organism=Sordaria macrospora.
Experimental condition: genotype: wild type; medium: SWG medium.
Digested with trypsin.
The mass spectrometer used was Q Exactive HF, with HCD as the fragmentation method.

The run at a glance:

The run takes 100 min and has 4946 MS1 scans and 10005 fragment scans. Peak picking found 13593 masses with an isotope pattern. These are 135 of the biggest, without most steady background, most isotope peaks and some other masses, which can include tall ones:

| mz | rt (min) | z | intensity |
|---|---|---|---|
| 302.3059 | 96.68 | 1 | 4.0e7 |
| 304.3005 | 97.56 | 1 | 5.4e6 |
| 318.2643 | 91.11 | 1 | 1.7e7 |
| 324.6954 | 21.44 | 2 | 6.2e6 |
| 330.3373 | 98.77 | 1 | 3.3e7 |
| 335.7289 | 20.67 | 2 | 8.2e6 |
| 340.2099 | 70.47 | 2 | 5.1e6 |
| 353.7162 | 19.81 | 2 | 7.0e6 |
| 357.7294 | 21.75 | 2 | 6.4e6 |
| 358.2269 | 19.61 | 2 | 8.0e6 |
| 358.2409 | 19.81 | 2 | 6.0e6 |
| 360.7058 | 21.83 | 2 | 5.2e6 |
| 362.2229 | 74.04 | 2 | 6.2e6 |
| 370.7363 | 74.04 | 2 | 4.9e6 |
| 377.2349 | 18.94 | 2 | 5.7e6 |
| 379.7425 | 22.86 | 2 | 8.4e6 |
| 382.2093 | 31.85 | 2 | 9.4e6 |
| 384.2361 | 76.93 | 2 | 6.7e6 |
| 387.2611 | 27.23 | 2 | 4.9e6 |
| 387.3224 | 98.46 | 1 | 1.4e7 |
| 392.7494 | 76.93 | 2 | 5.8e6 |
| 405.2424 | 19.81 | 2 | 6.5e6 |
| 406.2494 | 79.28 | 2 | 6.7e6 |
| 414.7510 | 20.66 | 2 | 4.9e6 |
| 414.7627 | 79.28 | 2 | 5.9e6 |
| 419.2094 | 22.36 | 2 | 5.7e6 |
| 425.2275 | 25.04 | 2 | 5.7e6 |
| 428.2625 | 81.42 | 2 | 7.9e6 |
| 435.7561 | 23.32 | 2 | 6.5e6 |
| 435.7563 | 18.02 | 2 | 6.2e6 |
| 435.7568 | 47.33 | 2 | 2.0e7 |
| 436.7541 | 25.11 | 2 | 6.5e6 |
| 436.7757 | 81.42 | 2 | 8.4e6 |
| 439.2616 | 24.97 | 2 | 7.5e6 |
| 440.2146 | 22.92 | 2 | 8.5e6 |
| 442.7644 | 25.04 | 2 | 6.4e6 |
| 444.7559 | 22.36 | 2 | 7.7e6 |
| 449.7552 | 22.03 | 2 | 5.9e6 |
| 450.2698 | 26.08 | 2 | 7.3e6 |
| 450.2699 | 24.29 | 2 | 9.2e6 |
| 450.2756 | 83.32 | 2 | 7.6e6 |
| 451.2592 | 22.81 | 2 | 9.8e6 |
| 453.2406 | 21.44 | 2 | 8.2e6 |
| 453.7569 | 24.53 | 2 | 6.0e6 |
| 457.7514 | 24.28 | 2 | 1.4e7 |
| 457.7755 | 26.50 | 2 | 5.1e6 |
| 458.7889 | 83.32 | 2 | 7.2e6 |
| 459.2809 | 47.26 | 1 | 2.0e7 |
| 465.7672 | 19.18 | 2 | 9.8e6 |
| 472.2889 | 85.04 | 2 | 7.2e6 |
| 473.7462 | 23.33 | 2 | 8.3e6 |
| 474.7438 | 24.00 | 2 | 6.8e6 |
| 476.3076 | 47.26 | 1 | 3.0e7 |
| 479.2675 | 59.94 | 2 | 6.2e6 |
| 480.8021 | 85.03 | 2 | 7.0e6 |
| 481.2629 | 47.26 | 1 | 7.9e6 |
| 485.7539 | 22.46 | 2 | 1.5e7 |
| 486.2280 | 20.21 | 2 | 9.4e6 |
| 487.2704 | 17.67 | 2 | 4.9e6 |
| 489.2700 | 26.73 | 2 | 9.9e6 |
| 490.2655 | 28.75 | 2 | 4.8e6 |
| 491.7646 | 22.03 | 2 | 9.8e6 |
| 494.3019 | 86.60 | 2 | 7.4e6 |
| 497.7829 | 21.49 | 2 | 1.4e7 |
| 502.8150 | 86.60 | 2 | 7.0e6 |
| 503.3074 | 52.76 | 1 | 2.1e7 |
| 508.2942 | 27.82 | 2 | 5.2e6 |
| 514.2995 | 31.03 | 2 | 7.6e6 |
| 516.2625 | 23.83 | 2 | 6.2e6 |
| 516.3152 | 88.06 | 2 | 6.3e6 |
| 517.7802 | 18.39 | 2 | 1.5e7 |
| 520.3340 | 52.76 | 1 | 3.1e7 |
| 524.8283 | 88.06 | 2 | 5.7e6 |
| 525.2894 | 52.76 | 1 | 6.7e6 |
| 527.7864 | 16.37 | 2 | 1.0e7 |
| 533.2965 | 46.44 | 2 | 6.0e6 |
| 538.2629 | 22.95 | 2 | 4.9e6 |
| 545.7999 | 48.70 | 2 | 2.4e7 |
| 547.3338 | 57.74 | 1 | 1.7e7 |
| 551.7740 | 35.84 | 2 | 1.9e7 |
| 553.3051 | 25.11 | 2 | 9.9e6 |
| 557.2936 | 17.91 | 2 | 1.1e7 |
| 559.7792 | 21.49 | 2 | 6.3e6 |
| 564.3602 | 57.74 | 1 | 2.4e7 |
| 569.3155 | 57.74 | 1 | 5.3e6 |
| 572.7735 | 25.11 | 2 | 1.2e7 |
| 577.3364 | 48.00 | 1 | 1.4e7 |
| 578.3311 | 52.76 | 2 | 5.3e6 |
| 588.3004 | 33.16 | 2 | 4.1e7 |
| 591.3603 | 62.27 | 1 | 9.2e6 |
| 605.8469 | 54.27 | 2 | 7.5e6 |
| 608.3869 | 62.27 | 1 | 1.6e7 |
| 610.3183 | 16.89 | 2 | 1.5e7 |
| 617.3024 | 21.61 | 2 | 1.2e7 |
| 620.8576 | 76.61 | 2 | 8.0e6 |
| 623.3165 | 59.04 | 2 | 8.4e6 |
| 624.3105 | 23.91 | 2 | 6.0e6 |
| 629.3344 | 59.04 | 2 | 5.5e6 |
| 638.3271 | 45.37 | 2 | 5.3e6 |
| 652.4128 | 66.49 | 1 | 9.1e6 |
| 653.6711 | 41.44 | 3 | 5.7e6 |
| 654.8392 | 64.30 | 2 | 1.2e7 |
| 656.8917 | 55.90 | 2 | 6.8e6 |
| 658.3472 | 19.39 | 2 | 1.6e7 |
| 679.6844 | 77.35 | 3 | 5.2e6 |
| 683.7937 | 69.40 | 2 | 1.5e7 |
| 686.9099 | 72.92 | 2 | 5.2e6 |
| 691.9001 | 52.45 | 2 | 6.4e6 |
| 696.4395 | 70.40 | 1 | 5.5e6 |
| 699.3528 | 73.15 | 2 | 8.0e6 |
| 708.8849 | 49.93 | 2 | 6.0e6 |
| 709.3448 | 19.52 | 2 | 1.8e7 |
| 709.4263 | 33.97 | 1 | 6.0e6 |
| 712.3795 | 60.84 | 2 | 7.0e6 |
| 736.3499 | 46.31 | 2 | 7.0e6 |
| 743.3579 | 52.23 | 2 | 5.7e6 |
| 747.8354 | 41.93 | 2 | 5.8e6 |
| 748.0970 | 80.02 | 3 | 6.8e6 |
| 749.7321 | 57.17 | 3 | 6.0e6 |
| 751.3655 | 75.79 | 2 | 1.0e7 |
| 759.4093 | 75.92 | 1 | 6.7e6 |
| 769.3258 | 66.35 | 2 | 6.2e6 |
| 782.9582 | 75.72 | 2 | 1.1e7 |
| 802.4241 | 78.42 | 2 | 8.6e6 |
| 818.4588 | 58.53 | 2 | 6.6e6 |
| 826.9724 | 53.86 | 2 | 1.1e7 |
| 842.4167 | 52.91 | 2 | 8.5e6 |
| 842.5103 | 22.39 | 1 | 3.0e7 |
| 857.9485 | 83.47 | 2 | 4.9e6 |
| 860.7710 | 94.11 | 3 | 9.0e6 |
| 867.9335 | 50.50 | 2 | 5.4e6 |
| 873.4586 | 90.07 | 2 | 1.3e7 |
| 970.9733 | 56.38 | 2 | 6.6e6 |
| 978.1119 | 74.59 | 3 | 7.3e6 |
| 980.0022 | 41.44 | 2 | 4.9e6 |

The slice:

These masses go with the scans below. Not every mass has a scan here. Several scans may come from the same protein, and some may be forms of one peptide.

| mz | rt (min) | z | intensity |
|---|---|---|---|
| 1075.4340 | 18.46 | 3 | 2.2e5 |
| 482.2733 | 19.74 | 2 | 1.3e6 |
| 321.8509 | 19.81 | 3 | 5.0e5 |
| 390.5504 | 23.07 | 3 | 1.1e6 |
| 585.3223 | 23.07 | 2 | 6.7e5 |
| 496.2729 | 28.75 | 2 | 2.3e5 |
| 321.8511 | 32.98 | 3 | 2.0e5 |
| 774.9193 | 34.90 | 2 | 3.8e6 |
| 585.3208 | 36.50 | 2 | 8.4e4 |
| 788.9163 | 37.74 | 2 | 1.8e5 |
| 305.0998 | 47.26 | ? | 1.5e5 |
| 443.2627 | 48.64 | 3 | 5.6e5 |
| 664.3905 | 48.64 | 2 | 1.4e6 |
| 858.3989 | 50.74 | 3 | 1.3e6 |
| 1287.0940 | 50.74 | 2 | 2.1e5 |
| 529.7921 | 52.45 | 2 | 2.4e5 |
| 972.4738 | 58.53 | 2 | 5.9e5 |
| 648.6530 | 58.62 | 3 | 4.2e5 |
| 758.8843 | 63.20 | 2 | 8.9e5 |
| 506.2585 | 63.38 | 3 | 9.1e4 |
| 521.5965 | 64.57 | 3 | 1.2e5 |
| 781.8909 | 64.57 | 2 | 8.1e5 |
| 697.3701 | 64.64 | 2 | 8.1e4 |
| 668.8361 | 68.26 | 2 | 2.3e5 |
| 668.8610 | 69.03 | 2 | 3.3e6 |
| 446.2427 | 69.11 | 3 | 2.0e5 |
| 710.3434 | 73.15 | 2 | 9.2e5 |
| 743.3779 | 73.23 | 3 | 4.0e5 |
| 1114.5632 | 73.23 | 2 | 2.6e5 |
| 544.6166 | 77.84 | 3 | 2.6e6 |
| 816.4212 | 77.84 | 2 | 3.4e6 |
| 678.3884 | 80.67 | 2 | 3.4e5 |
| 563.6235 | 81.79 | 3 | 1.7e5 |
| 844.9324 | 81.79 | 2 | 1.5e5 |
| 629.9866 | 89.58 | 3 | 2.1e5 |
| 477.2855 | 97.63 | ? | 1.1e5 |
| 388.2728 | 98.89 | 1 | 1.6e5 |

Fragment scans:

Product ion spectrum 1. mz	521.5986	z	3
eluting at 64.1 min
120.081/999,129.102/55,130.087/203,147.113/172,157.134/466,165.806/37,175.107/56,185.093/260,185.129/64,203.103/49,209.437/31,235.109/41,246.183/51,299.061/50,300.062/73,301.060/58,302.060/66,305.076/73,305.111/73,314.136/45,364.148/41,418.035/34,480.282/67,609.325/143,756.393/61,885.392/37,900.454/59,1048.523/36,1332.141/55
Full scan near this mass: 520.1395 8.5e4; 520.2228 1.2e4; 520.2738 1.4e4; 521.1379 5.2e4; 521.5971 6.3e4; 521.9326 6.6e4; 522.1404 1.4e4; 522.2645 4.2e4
Suggested sequence: AITTEFGSFESFVK (0.99)
Ions assigned:
imm F: 120.081
y1-18: 129.102
y1-17: 130.087
y1: 147.113
a2: 157.134
internal TT-28: 175.107
internal TT-18: 185.093
b2: 185.129
internal TT: 203.103
internal SF: 235.109
y2: 246.183
internal SFE: 364.148
y4: 480.282
y5: 609.325
y6: 756.393
y8: 900.454

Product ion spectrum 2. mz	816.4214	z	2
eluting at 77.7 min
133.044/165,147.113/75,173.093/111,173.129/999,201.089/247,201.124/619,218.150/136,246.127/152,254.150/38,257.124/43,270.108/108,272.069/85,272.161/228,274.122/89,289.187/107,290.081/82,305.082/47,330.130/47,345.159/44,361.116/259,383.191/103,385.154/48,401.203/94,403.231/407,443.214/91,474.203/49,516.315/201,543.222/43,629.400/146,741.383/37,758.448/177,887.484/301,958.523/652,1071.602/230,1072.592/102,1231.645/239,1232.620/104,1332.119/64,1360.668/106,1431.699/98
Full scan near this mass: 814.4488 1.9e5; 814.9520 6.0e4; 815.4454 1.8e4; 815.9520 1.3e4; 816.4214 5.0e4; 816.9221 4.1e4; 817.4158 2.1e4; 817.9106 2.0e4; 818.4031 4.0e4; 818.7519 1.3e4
Suggested sequence: SIAEC(+57.02)LAEELINAAK (0.99)
Ions assigned:
imm C(cam): 133.044
y1: 147.113
internal AE-28: 173.093
a2: 173.129
internal AE: 201.089
b2: 201.124
y2: 218.150
internal C(+57.02)L-28: 246.127
b3-18: 254.150
internal NAA: 257.124
internal EC(+57.02)-18: 272.069
b3: 272.161
internal C(+57.02)L: 274.122
y3: 289.187
internal EC(+57.02): 290.081
internal AEE: 330.130
internal C(+57.02)LA: 345.159
internal AEC(+57.02): 361.116
b4-18: 383.191
b4: 401.203
y4: 403.231
internal LAEE: 443.214
internal IAEC(+57.02): 474.203
y5: 516.315
b5-18: 543.222
y6: 629.400
y7: 758.448
y8: 887.484
y9: 958.523
y10: 1071.602
y11: 1231.645
y12: 1360.668

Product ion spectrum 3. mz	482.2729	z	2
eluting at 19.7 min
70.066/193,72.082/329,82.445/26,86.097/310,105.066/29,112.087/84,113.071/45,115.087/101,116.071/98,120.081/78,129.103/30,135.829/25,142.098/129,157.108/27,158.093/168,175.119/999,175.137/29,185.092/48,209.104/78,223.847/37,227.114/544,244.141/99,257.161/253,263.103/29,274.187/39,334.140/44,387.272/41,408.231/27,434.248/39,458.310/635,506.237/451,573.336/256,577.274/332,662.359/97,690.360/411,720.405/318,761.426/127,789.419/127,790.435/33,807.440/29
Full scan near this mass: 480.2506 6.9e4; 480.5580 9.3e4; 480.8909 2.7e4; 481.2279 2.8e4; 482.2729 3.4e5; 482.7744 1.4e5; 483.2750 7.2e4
Suggested sequence: SRFDAIVR (0.99)
Ions assigned:
imm V: 72.082
imm L/I: 86.097
imm R-17: 112.087
imm F: 120.081
y1-18: 157.108
y1-17: 158.093
y1: 175.119
b2-17: 227.114
b2: 244.141
y2-17: 257.161
internal FD: 263.103
y2: 274.187
internal FDA: 334.140
y3: 387.272
y4: 458.310
b4: 506.237
y5: 573.336
b5: 577.274
a6: 662.359
b6: 690.360
y6: 720.405
b7: 789.419

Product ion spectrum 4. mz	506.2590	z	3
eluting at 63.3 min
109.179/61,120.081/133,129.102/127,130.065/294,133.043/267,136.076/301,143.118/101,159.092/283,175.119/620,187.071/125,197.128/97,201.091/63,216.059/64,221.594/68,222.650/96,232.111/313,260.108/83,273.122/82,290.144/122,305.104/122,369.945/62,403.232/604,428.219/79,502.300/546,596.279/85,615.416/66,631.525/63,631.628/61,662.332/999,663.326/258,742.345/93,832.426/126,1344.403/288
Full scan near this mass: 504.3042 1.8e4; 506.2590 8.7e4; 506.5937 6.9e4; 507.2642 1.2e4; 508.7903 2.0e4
Suggested sequence: QLGEWAGLC(+57.02)VLDR (0.99)
Ions assigned:
imm C(cam): 133.043
imm W: 159.092
y1: 175.119
internal GE: 187.071
internal C(+57.02)V-28: 232.111
internal C(+57.02)V: 260.108
y2-17: 273.122
y2: 290.144
y3: 403.232
b4: 428.219
y4: 502.300
b5-18: 596.279
y5: 662.332
b7: 742.345
y7: 832.426

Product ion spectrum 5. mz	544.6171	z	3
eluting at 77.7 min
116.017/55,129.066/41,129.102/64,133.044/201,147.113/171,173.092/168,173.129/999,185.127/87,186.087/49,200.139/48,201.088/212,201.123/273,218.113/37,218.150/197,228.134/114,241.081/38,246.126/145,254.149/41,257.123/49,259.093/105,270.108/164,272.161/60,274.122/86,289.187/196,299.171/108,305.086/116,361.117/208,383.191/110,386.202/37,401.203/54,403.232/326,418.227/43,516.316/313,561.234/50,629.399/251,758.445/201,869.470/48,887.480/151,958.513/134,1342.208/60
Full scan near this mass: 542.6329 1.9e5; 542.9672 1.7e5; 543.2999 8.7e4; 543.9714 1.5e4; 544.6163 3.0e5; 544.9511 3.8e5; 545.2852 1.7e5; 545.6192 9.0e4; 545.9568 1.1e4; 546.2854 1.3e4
Same neutral mass as scan 2, in a different charge state and at about the same time. The peaks in common include scan 2's y2, y3, y4, y5, y6, y7, y8 and y9.
Suggested sequence: SIAEC(+57.02)LAEELINAAK (0.99)
Ions assigned:
y1-18: 129.102
imm C(cam): 133.044
y1: 147.113
internal AE-28: 173.092
a2: 173.129
internal IA: 185.127
internal NA: 186.087
y2-18: 200.139
internal AE: 201.088
b2: 201.123
y2: 218.150
internal IN: 228.134
internal EE-18: 241.081
internal C(+57.02)L-28: 246.126
b3-18: 254.149
internal NAA: 257.123
internal EE: 259.093
b3: 272.161
internal C(+57.02)L: 274.122
y3: 289.187
internal INA: 299.171
internal AEC(+57.02): 361.117
b4-18: 383.191
y4-17: 386.202
b4: 401.203
y4: 403.232
y5: 516.316
b5: 561.234
y6: 629.399
y7: 758.445
y8-18: 869.470
y8: 887.480
y9: 958.513

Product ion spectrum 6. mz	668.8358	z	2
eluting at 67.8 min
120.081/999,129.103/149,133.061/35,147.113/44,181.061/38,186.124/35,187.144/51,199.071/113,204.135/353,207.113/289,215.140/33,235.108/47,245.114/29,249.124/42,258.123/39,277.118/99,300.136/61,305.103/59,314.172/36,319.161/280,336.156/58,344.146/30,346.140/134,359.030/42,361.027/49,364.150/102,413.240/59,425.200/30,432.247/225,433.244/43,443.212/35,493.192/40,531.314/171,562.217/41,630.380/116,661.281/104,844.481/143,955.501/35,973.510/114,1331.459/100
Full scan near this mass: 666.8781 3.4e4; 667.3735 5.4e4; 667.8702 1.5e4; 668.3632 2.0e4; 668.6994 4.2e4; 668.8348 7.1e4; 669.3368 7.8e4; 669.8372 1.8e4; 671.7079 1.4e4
Suggested sequence: TIMEADLDKDGK with an M+1 precursor (0.60)
Ions assigned:
y1-18: 129.103
y1: 147.113
y2-18: 186.124
a2: 187.144
y2: 204.135
b2: 215.140
y3: 319.161
b6: 661.281

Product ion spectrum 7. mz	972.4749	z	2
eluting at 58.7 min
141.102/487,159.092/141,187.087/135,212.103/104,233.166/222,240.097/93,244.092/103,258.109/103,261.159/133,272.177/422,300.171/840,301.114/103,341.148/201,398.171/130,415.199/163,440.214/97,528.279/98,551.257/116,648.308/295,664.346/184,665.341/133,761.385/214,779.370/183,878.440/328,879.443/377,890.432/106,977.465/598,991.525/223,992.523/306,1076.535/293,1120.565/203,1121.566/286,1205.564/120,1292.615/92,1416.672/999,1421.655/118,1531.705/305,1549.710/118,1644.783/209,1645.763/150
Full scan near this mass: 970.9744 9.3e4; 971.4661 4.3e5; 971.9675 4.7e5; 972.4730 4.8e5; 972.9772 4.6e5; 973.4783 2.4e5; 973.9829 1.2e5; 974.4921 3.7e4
Suggested sequence: IWLDPNEVSEISNANSR (0.99)
Ions assigned:
imm W: 159.092
internal PN: 212.103
internal NE: 244.092
a2: 272.177
b2: 300.171
internal PNE: 341.148
internal WLD: 415.199
internal LDPN: 440.214
b4: 528.279
y6: 648.308
y7: 761.385
y8: 890.432
y9: 977.465
y10: 1076.535
y13: 1416.672
y14: 1531.705
y15: 1644.783

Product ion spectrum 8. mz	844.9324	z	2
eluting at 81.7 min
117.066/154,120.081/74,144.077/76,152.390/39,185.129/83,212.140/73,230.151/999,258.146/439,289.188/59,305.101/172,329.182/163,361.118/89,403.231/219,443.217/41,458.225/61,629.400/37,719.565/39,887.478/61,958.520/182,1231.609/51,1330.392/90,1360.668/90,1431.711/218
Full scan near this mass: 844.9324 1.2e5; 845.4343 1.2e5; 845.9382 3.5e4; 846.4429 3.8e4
Relative to scan 5, this peptide measures about 57.02 Da heavier. Recurring here: scan 5's y3, y4, y6, y8 and y9. Shifted by that mass: scan 5's b2 to 258.146, b3 to 329.182, b4 to 458.225.
Suggested sequence: (+57.02)-SIAEC(+57.02)LAEELINAAK (0.65)
Ions assigned:
a1: 117.066
internal IA: 185.129
a2: 230.151
b2: 258.146
y3: 289.188
b3: 329.182
internal AEC(+57.02): 361.118
y4: 403.231
internal LAEE: 443.217
b4: 458.225
y6: 629.400
y8: 887.478
y9: 958.520
y12: 1360.668
y13: 1431.711

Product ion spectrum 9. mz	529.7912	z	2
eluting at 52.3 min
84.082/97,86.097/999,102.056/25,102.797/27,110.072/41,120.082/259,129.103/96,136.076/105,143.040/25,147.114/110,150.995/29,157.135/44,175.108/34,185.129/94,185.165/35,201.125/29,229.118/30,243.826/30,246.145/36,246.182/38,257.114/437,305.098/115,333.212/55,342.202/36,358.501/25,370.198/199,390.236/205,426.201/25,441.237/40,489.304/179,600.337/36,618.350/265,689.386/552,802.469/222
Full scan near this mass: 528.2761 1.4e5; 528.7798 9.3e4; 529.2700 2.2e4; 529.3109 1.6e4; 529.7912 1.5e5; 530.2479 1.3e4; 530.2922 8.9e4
Suggested sequence: (+27.99)-EVLAEVGSVK (0.90)
Ions assigned:
imm K-17: 84.082
imm L/I: 86.097
imm E: 102.056
y1-18: 129.103
y1: 147.114
internal LA-28: 157.135
internal LA: 185.129
a2: 229.118
y2: 246.182
b2: 257.114
y3: 333.212
a3: 342.202
b3: 370.198
y4: 390.236
b4: 441.237
y5: 489.304
y6-18: 600.337
y6: 618.350
y7: 689.386
y8: 802.469

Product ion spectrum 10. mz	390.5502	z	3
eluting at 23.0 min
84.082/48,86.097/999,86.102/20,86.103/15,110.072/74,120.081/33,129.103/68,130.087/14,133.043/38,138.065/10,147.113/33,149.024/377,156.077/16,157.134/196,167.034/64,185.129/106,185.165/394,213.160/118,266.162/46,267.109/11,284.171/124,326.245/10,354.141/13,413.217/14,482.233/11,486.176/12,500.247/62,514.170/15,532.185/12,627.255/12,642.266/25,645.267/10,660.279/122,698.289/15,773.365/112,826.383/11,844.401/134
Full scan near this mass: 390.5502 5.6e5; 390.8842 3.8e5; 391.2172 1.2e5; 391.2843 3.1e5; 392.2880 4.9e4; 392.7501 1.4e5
Suggested sequence: LVIALC(+57.02)SEHK (0.99)
Ions assigned:
imm K-17: 84.082
imm L/I: 86.097
imm H: 110.072
y1-18: 129.103
y1-17: 130.087
imm C(cam): 133.043
y1: 147.113
internal IA-28: 157.134
internal IA: 185.129
a2: 185.165
b2: 213.160
y2-18: 266.162
internal EH: 267.109
y2: 284.171
b3: 326.245
internal SEH: 354.141
y3: 413.217
y4-18: 482.233
y4: 500.247
internal C(+57.02)SEH: 514.170
y5-18: 642.266
y5: 660.279
y6: 773.365
y7-18: 826.383
y7: 844.401

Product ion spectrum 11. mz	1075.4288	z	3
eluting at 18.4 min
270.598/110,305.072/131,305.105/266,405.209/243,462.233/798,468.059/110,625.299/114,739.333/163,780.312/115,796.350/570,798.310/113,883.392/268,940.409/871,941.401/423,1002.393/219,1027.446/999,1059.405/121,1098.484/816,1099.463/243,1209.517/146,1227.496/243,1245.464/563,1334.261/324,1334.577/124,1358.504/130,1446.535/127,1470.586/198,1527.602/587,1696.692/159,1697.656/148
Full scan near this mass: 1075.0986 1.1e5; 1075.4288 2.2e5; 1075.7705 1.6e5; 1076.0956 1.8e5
Suggested sequence: unknown

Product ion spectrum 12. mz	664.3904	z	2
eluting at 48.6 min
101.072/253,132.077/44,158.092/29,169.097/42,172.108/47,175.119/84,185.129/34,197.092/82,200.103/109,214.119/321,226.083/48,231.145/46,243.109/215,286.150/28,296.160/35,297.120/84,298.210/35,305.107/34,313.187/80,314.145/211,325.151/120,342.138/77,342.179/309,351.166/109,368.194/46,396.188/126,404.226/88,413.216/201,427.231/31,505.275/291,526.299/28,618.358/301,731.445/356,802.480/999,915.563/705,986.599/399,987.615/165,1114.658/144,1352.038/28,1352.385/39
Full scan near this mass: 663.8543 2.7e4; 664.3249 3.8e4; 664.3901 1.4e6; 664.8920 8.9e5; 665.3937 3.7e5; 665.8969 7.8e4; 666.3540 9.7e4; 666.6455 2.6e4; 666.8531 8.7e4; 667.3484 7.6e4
Suggested sequence: VNQAIALLTTGAR (0.99)
Ions assigned:
imm Q: 101.072
y1-17: 158.092
internal QA-28: 172.108
y1: 175.119
internal AI: 185.129
b2-17: 197.092
internal QA: 200.103
b2: 214.119
internal NQ: 243.109
y3-17: 286.150
internal QAI: 313.187
internal NQA: 314.145
b3-17: 325.151
b3: 342.179
b4-17: 396.188
y4: 404.226
b4: 413.216
internal NQAI: 427.231
y5: 505.275
b5: 526.299
y6: 618.358
y7: 731.445
y8: 802.480
y9: 915.563
y10: 986.599
y11: 1114.658

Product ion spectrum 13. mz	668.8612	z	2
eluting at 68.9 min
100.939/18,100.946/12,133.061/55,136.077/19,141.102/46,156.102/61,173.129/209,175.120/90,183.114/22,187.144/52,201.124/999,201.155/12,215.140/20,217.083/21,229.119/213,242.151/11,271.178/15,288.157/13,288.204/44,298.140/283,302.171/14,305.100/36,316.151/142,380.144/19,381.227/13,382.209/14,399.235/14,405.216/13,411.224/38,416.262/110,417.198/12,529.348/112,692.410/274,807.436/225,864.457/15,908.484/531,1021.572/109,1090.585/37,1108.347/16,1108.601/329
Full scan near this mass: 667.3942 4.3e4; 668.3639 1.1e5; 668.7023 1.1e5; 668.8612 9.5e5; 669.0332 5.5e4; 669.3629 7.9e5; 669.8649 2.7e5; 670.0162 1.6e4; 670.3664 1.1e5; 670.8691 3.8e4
Suggested sequence: DISLTDYIQIR (0.99)
Ions assigned:
imm Y: 136.077
y1: 175.120
internal LT-28: 187.144
a2: 201.124
internal LT: 215.140
internal TD: 217.083
b2: 229.119
internal IQ: 242.151
y2-17: 271.178
a3: 288.157
y2: 288.204
b3-18: 298.140
internal SLT: 302.171
b3: 316.151
internal TDY: 380.144
y3-17: 399.235
internal YIQ: 405.216
b4-18: 411.224
y3: 416.262
internal SLTD: 417.198
y4: 529.348
y5: 692.410
y6: 807.436
y7: 908.484
y8: 1021.572
y9-18: 1090.585
y9: 1108.601

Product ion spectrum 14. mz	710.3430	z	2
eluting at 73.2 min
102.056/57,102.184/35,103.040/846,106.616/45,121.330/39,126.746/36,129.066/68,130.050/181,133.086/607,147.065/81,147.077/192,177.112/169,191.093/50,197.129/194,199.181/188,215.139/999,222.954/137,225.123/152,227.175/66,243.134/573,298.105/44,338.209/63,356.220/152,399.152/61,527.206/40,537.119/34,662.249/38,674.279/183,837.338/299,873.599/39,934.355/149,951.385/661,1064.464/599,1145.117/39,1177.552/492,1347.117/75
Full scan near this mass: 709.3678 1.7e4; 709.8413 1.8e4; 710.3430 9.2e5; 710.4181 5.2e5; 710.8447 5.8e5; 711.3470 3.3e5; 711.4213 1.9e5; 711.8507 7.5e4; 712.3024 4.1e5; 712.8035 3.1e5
Suggested sequence: EILLNYFQTEQ plus a sodium ion in place of a proton (+21.982 Da), site not determined (0.90)
Ions assigned:
a1: 102.056
y1-18: 129.066
y1-17: 130.050
y1: 147.077
internal IL-28: 199.181
a2: 215.139
b2-18: 225.123
internal IL: 227.175
b2: 243.134
y2: 298.105
b3-18: 338.209
b3: 356.220
y3: 399.152
y4: 527.206
y5: 674.279
y6: 837.338
y7-17: 934.355
y7: 951.385
y8: 1064.464
y9: 1177.552

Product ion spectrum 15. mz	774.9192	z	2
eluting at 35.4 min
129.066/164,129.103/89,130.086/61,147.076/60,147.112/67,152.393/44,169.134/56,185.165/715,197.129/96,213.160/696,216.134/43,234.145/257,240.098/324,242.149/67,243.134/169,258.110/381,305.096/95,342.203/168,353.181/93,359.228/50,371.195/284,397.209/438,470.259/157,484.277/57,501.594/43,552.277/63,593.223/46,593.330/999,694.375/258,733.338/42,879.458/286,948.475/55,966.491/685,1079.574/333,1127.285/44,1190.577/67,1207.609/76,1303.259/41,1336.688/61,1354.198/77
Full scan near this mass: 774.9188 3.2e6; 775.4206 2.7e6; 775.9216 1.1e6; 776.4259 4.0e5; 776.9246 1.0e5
Suggested sequence: VLEQLSGQTPVYSK (0.99)
Ions assigned:
y1-18: 129.103
y1-17: 130.086
y1: 147.112
internal PV-28: 169.134
a2: 185.165
internal PV: 197.129
b2: 213.160
y2-18: 216.134
y2: 234.145
internal EQ-18: 240.098
internal QL: 242.149
internal LE: 243.134
internal EQ: 258.110
b3: 342.203
internal LEQ-18: 353.181
internal LEQ: 371.195
y3: 397.209
b4: 470.259
internal LEQL: 484.277
y5: 593.330
y6: 694.375
y8: 879.458
y9-18: 948.475
y9: 966.491
y10: 1079.574
y12: 1336.688

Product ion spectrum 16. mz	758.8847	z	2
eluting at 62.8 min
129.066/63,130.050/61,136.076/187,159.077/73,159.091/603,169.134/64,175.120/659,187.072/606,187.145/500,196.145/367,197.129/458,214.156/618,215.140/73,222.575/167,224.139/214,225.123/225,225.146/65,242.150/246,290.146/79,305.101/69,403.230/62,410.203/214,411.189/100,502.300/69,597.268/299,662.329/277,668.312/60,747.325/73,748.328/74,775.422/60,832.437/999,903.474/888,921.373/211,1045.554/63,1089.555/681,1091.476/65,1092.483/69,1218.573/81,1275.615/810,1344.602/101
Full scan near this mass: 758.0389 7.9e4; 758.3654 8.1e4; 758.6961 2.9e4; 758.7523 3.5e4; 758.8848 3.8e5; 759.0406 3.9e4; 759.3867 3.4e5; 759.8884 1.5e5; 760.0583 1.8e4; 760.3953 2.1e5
The same neutral mass as scan 4, in a different charge state and at about the same time. Recurring here: that scan's y1, y2, y3, y4, y5 and y7.
Suggested sequence: QLGEWAGLC(+57.02)VLDR (0.99)
Ions assigned:
internal AG: 129.066
internal GE-28: 159.077
imm W: 159.091
y1: 175.120
internal GE: 187.072
a2: 214.156
b2-18: 224.139
b2-17: 225.123
b2: 242.150
y2: 290.146
y3: 403.230
b4-18: 410.203
b4-17: 411.189
y4: 502.300
b5-17: 597.268
y5: 662.329
b6-17: 668.312
y6: 775.422
y7: 832.437
y8: 903.474
y9: 1089.555
y11: 1275.615

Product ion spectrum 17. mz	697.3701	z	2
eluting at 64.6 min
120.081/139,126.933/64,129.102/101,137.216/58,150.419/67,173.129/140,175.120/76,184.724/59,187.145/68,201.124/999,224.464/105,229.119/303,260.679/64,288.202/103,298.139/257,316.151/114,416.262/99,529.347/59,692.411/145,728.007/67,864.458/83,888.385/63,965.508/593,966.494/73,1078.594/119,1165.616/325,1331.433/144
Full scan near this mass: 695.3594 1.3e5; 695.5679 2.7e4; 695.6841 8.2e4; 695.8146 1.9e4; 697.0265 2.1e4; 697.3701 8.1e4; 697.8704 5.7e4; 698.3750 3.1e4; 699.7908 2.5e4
Against scan 13, the neutral mass is about 57.02 Da heavier. The peaks in common include that scan's b2, b3, y1, y2, y3, y4 and y5. Moved by the same mass: that scan's y6 to 864.458, y7 to 965.508, y8 to 1078.594, y9 to 1165.616.
Suggested sequence: DISLTD(+57.02)YIQIR (0.90)
Ions assigned:
y1: 175.120
a2: 201.124
b2: 229.119
y2: 288.202
b3-18: 298.139
b3: 316.151
y3: 416.262
y4: 529.347
y5: 692.411
y6: 864.458
y7: 965.508
y8: 1078.594
y9: 1165.616

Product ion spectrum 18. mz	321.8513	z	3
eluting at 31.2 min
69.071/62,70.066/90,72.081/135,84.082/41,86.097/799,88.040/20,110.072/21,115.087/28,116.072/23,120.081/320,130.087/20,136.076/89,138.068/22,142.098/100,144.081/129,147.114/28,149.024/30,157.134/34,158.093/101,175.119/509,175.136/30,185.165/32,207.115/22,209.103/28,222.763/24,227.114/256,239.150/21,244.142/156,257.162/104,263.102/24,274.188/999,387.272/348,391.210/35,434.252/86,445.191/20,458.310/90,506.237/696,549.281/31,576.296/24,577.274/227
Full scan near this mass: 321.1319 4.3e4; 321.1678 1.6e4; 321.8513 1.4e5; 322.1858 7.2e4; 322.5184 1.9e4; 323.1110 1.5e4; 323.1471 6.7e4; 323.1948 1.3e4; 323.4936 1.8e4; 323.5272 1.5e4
Same neutral mass as scan 3, at another charge, but 12 min later. Shared peaks include scan 3's b2, b4, b5, y1, y2, y3 and y4.
Suggested sequence: SRFDAIVR (0.99)
Ions assigned:
imm V: 72.081
imm L/I: 86.097
imm D: 88.040
imm F: 120.081
y1-17: 158.093
y1: 175.119
b2-17: 227.114
b2: 244.142
y2-17: 257.162
internal FD: 263.102
y2: 274.188
y3: 387.272
b3: 391.210
y4: 458.310
b4: 506.237
a5: 549.281
b5: 577.274

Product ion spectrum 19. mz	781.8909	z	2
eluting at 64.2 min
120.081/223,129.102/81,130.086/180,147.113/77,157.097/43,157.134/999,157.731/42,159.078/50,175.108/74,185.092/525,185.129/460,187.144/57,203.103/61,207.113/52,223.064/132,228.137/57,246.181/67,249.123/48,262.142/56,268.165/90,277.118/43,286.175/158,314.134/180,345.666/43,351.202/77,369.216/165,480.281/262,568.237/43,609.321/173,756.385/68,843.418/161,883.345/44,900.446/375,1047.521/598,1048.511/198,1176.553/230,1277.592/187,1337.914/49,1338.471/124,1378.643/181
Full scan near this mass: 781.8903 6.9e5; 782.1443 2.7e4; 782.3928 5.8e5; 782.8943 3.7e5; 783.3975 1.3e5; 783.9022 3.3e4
The same neutral mass as scan 1, at another charge and at about the same time. Recurring here: that scan's b2, y1, y2, y4, y5, y6 and y8.
Suggested sequence: AITTEFGSFESFVK (0.99)
Ions assigned:
imm F: 120.081
y1-18: 129.102
y1-17: 130.086
y1: 147.113
a2: 157.134
internal TT-28: 175.108
internal TT-18: 185.092
b2: 185.129
internal TT: 203.103
y2: 246.181
internal EF-28: 249.123
b3-18: 268.165
internal EF: 277.118
b3: 286.175
b4-18: 369.216
y4: 480.281
y5: 609.321
y6: 756.385
y7: 843.418
y8: 900.446
y9: 1047.521
y10: 1176.553
y11: 1277.592
y12: 1378.643

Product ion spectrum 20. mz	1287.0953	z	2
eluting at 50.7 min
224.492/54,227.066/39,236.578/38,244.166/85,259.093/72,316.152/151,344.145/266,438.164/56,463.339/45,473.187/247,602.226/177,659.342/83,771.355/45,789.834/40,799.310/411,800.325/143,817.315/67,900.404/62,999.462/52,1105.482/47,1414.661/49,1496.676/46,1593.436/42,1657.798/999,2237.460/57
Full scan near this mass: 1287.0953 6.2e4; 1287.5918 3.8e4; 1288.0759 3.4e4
Suggested sequence: (+42.01)-SDVEENTVPQTSEEVEVSADAAPK (0.90)
Ions assigned:
b2-18: 227.066
y2: 244.166
internal EE: 259.093
a3: 316.152
b3: 344.145
b4: 473.187
b5: 602.226
y7: 659.342
b7-18: 799.310
b7: 817.315
y14-18: 1414.661
y16: 1657.798

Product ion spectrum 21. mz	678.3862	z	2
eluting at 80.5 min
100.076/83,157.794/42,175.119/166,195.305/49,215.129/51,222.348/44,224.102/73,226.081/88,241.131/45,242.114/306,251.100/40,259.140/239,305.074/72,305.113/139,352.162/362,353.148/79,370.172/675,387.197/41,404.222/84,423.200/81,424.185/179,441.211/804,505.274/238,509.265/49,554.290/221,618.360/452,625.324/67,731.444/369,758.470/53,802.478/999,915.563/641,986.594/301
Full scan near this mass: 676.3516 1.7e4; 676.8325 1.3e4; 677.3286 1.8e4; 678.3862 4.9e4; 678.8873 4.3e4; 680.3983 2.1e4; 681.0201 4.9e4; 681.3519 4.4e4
Compared with scan 12, this peptide measures about 27.99 Da heavier. Recurring here: that scan's y1, y4, y5, y6, y7, y8, y9 and y10. Shifted by that mass: scan 12's b2 to 242.114, b3 to 370.172, b4 to 441.211, b5 to 554.290.
Suggested sequence: (+27.99)-VNQAIALLTTGAR (0.85)
Ions assigned:
a1: 100.076
y1: 175.119
b2-18: 224.102
b2: 242.114
b3-18: 352.162
b3-17: 353.148
b3: 370.172
y4-17: 387.197
y4: 404.222
b4-18: 423.200
b4-17: 424.185
b4: 441.211
y5: 505.274
b5: 554.290
y6: 618.360
b6: 625.324
y7: 731.444
y8: 802.478
y9: 915.563
y10: 986.594

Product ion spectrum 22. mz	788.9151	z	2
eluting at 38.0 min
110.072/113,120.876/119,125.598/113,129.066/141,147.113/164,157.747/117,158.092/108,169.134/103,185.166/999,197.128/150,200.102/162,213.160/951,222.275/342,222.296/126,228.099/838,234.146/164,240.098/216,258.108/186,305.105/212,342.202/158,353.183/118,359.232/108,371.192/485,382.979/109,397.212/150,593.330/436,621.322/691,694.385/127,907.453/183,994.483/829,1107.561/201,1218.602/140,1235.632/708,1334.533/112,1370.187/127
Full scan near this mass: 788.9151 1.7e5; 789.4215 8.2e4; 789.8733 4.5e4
Suggested sequence: VLEQLSGQT(+27.99)PVYSK (0.40); alternatively VLEQLS(+27.99)GQTPVYSK (0.25)
The doubt is over which residue is modified.
Ions assigned under the best match:
y1: 147.113
internal PV-28: 169.134
a2: 185.166
internal PV: 197.128
b2: 213.160
y2: 234.146
internal EQ-18: 240.098
internal EQ: 258.108
b3: 342.202
internal LEQ-18: 353.183
internal LEQ: 371.192
y3: 397.212
y5: 593.330
y8: 907.453
y9: 994.483
y10: 1107.561
y11-17: 1218.602
y11: 1235.632

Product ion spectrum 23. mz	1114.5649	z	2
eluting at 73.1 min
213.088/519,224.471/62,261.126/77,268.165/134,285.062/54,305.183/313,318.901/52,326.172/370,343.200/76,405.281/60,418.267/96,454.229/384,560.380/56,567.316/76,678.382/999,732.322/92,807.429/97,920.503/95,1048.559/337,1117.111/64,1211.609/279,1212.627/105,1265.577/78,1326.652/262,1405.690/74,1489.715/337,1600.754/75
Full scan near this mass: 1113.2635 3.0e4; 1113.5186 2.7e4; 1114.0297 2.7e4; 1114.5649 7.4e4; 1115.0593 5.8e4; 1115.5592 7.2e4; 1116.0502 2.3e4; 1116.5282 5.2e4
Suggested sequence: ATLPDLQYDYGALEPYISAK (0.90)
Ions assigned:
internal PD: 213.088
b3-18: 268.165
y3: 305.183
internal LPD: 326.172
y4: 418.267
internal PDLQ: 454.229
y6: 678.382
internal PDLQYD: 732.322
y7: 807.429
y8: 920.503
y10: 1048.559
y11: 1211.609
y12: 1326.652
y13: 1489.715
y14-17: 1600.754

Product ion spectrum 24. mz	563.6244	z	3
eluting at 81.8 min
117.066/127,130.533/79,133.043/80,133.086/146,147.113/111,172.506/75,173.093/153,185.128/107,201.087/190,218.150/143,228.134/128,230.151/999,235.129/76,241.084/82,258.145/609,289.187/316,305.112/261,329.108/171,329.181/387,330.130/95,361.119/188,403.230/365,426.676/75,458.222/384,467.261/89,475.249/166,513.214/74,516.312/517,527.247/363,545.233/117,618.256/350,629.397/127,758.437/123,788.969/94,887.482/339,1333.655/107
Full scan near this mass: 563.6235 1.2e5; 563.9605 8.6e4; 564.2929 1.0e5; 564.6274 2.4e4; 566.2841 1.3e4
Against scan 5, the neutral mass is about 57.02 Da heavier. Recurring here: that scan's y1, y2, y3, y4, y5, y6, y7 and y8. Shifted by that mass: scan 5's b2 to 258.145, b3 to 329.181, b4 to 458.222, b5 to 618.256.
Suggested sequence: (+57.02)-SIAEC(+57.02)LAEELINAAK (0.75)
Ions assigned:
a1: 117.066
imm C(cam): 133.043
y1: 147.113
internal AE-28: 173.093
internal IA: 185.128
internal AE: 201.087
y2: 218.150
internal IN: 228.134
a2: 230.151
b2: 258.145
y3: 289.187
b3: 329.181
internal AEE: 330.130
internal AEC(+57.02): 361.119
y4: 403.230
b4: 458.222
y5: 516.312
b5: 618.256
y6: 629.397
y7: 758.437
y8: 887.482

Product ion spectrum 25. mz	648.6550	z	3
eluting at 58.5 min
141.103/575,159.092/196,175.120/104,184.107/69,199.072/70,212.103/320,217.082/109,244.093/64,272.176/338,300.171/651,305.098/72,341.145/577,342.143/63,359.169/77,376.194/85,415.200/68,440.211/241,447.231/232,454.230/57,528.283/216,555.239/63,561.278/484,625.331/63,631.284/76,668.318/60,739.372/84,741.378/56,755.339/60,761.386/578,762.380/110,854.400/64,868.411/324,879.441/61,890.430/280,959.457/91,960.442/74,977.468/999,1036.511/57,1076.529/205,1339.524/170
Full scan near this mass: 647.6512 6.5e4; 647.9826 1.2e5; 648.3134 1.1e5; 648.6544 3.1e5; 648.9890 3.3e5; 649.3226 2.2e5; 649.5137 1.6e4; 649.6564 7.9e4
Same neutral mass as scan 7, in a different charge state and at about the same time. Recurring here: scan 7's b2, b4, y7, y8, y9 and y10.
Suggested sequence: IWLDPNEVSEISNANSR (0.99)
Ions assigned:
imm W: 159.092
y1: 175.120
internal PN-28: 184.107
internal SE-18: 199.072
internal PN: 212.103
internal SE: 217.082
internal NE: 244.093
a2: 272.176
b2: 300.171
internal PNE: 341.145
y3-17: 359.169
y3: 376.194
internal WLD: 415.200
internal LDPN: 440.211
y4: 447.231
b4: 528.283
y5: 561.278
b5: 625.331
y6-17: 631.284
b6: 739.372
y7: 761.386
b7: 868.411
y8: 890.430
y9-18: 959.457
y9-17: 960.442
y9: 977.468
b9-18: 1036.511
y10: 1076.529

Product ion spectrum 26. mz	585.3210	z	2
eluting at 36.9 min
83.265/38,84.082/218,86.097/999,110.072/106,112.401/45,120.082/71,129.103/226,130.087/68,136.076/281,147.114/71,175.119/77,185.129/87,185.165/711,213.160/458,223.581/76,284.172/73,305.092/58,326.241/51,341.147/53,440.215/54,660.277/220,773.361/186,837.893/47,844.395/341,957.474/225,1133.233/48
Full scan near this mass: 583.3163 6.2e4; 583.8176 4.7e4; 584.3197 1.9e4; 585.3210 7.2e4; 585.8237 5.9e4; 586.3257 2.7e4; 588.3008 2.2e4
Same neutral mass as scan 10, in a different charge state, but 14 min later. Shared peaks include that scan's b2, b3, y1, y2, y5, y6 and y7.
Suggested sequence: LVIALC(+57.02)SEHK (0.99)
Ions assigned:
imm K-17: 84.082
imm L/I: 86.097
imm H: 110.072
y1-18: 129.103
y1-17: 130.087
y1: 147.114
internal IA: 185.129
a2: 185.165
b2: 213.160
y2: 284.172
b3: 326.241
y5: 660.277
y6: 773.361
y7: 844.395
y8: 957.474

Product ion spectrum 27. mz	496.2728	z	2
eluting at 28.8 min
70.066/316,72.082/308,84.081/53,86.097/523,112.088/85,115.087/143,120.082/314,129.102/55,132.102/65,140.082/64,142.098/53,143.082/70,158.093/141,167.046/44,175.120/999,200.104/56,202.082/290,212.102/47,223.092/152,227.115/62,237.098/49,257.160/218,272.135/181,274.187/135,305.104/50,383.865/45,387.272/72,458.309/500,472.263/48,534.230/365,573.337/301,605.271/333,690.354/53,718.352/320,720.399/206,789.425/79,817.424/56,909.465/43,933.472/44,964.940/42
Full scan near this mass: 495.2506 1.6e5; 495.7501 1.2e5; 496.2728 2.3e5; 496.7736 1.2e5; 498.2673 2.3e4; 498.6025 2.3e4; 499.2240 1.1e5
Relative to scan 18, the neutral mass is about 28.00 Da heavier. Recurring here: scan 18's y1, y2, y3 and y4. Shifted by that mass: scan 18's b2 to 272.135, b4 to 534.230, b5 to 605.271.
Suggested sequence: (+27.99)-SRFDAIVR (0.75); alternatively S(+27.99)RFDAIVR (0.10)
The doubt is over which residue is modified.
Ions assigned under the best match:
imm V: 72.082
imm L/I: 86.097
imm R-17: 112.088
imm F: 120.082
y1-17: 158.093
y1: 175.120
y2-17: 257.160
b2: 272.135
y2: 274.187
y3: 387.272
y4: 458.309
b4: 534.230
y5: 573.337
b5: 605.271
a6: 690.354
b6: 718.352
y6: 720.399
a7: 789.425
b7: 817.424

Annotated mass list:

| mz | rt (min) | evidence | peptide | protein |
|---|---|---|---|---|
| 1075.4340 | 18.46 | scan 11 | no label | - |
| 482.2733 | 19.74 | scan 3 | SRFDAIVR | 60S ribosomal protein L11 (A0A8S8ZY52) |
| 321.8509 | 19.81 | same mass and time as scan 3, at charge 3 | SRFDAIVR | 60S ribosomal protein L11 (A0A8S8ZY52) |
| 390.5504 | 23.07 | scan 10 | LVIALC(+57.02)SEHK | 40S ribosomal protein S12 (A0A8S8ZUY9) |
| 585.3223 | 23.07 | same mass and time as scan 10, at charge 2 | LVIALC(+57.02)SEHK | 40S ribosomal protein S12 (A0A8S8ZUY9) |
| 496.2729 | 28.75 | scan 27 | (+27.99)-SRFDAIVR (site uncertain) | 60S ribosomal protein L11 (A0A8S8ZY52) |
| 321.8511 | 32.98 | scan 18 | SRFDAIVR | 60S ribosomal protein L11 (A0A8S8ZY52) |
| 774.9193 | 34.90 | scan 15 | VLEQLSGQTPVYSK | 60S ribosomal protein L11 (A0A8S8ZY52) |
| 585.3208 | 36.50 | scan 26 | LVIALC(+57.02)SEHK | 40S ribosomal protein S12 (A0A8S8ZUY9) |
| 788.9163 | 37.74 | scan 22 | VLEQLSGQT(+27.99)PVYSK (only a guess) | 60S ribosomal protein L11 (A0A8S8ZY52), if the peptide is right |
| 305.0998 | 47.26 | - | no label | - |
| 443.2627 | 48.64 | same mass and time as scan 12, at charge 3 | VNQAIALLTTGAR | Small ribosomal subunit protein uS7 domain-containing protein (A0A8S8ZMV6) |
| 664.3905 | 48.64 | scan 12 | VNQAIALLTTGAR | Small ribosomal subunit protein uS7 domain-containing protein (A0A8S8ZMV6) |
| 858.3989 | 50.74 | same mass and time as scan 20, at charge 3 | (+42.01)-SDVEENTVPQTSEEVEVSADAAPK | 40S ribosomal protein S12 (A0A8S8ZUY9) |
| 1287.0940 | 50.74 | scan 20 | (+42.01)-SDVEENTVPQTSEEVEVSADAAPK | 40S ribosomal protein S12 (A0A8S8ZUY9) |
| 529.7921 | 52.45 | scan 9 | (+27.99)-EVLAEVGSVK | Small ribosomal subunit protein uS7 domain-containing protein (A0A8S8ZMV6) |
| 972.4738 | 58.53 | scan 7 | IWLDPNEVSEISNANSR | Ribosomal protein L19 (A0A8S8ZZE1) |
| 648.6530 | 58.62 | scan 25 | IWLDPNEVSEISNANSR | Ribosomal protein L19 (A0A8S8ZZE1) |
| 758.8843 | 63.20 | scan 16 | QLGEWAGLC(+57.02)VLDR | 40S ribosomal protein S12 (A0A8S8ZUY9) |
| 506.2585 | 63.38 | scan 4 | QLGEWAGLC(+57.02)VLDR | 40S ribosomal protein S12 (A0A8S8ZUY9) |
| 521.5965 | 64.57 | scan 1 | AITTEFGSFESFVK | Superoxide dismutase (A0A8S8ZSY2) |
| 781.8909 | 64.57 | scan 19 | AITTEFGSFESFVK | Superoxide dismutase (A0A8S8ZSY2) |
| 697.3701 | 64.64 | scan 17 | DISLTD(+57.02)YIQIR | Small ribosomal subunit protein uS7 domain-containing protein (A0A8S8ZMV6) |
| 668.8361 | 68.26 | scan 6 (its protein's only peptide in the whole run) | TIMEADLDKDGK with an M+1 precursor (uncertain) | Calcineurin subunit B (A0A8S9A4H9), if the peptide is right (rests on one peptide) |
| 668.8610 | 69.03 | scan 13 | DISLTDYIQIR | Small ribosomal subunit protein uS7 domain-containing protein (A0A8S8ZMV6) |
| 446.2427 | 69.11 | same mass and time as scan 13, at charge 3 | DISLTDYIQIR | Small ribosomal subunit protein uS7 domain-containing protein (A0A8S8ZMV6) |
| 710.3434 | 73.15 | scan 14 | EILLNYFQTEQ with a sodium ion in place of a proton (+21.982 Da); the site is not settled | 40S ribosomal protein S12 (A0A8S8ZUY9) |
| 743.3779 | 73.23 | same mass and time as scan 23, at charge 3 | ATLPDLQYDYGALEPYISAK | Superoxide dismutase (A0A8S8ZSY2) |
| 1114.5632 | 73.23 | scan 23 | ATLPDLQYDYGALEPYISAK | Superoxide dismutase (A0A8S8ZSY2) |
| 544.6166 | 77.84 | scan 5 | SIAEC(+57.02)LAEELINAAK | Small ribosomal subunit protein uS7 domain-containing protein (A0A8S8ZMV6) |
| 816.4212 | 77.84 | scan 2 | SIAEC(+57.02)LAEELINAAK | Small ribosomal subunit protein uS7 domain-containing protein (A0A8S8ZMV6) |
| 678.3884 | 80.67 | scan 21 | (+27.99)-VNQAIALLTTGAR | Small ribosomal subunit protein uS7 domain-containing protein (A0A8S8ZMV6) |
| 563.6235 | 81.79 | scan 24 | (+57.02)-SIAEC(+57.02)LAEELINAAK (uncertain) | Small ribosomal subunit protein uS7 domain-containing protein (A0A8S8ZMV6), if the peptide is right |
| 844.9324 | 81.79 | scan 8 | (+57.02)-SIAEC(+57.02)LAEELINAAK (uncertain) | Small ribosomal subunit protein uS7 domain-containing protein (A0A8S8ZMV6), if the peptide is right |
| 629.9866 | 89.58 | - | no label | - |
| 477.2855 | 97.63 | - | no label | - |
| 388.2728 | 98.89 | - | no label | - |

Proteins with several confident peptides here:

- Scans 1, 19 and 23: 2 peptides of Superoxide dismutase (SMACR_05700, A0A8S8ZSY2). These scans cover residues 34-53 and 131-144 of its 229 residues.
- Scans 2, 5, 9, 12, 13, 17 and 21: 4 peptides of Small ribosomal subunit protein uS7 domain-containing protein (SMACR_08178, A0A8S8ZMV6). These scans cover residues 20-29, 43-53, 156-168 and 177-191 of its 213 residues. Scans 8 and 24 may belong here too.
- Scans 3, 15, 18 and 27: 2 peptides of 60S ribosomal protein L11 (SMACR_05964, A0A8S8ZY52). These scans cover residues 38-51 and 167-174 of its 174 residues. Scan 22 may belong here too.
- Scans 4, 10, 14, 16, 20 and 26: 4 peptides of 40S ribosomal protein S12 (SMACR_02194, A0A8S8ZUY9). These scans cover residues 2-25, 80-89, 100-112 and 138-148 of its 148 residues.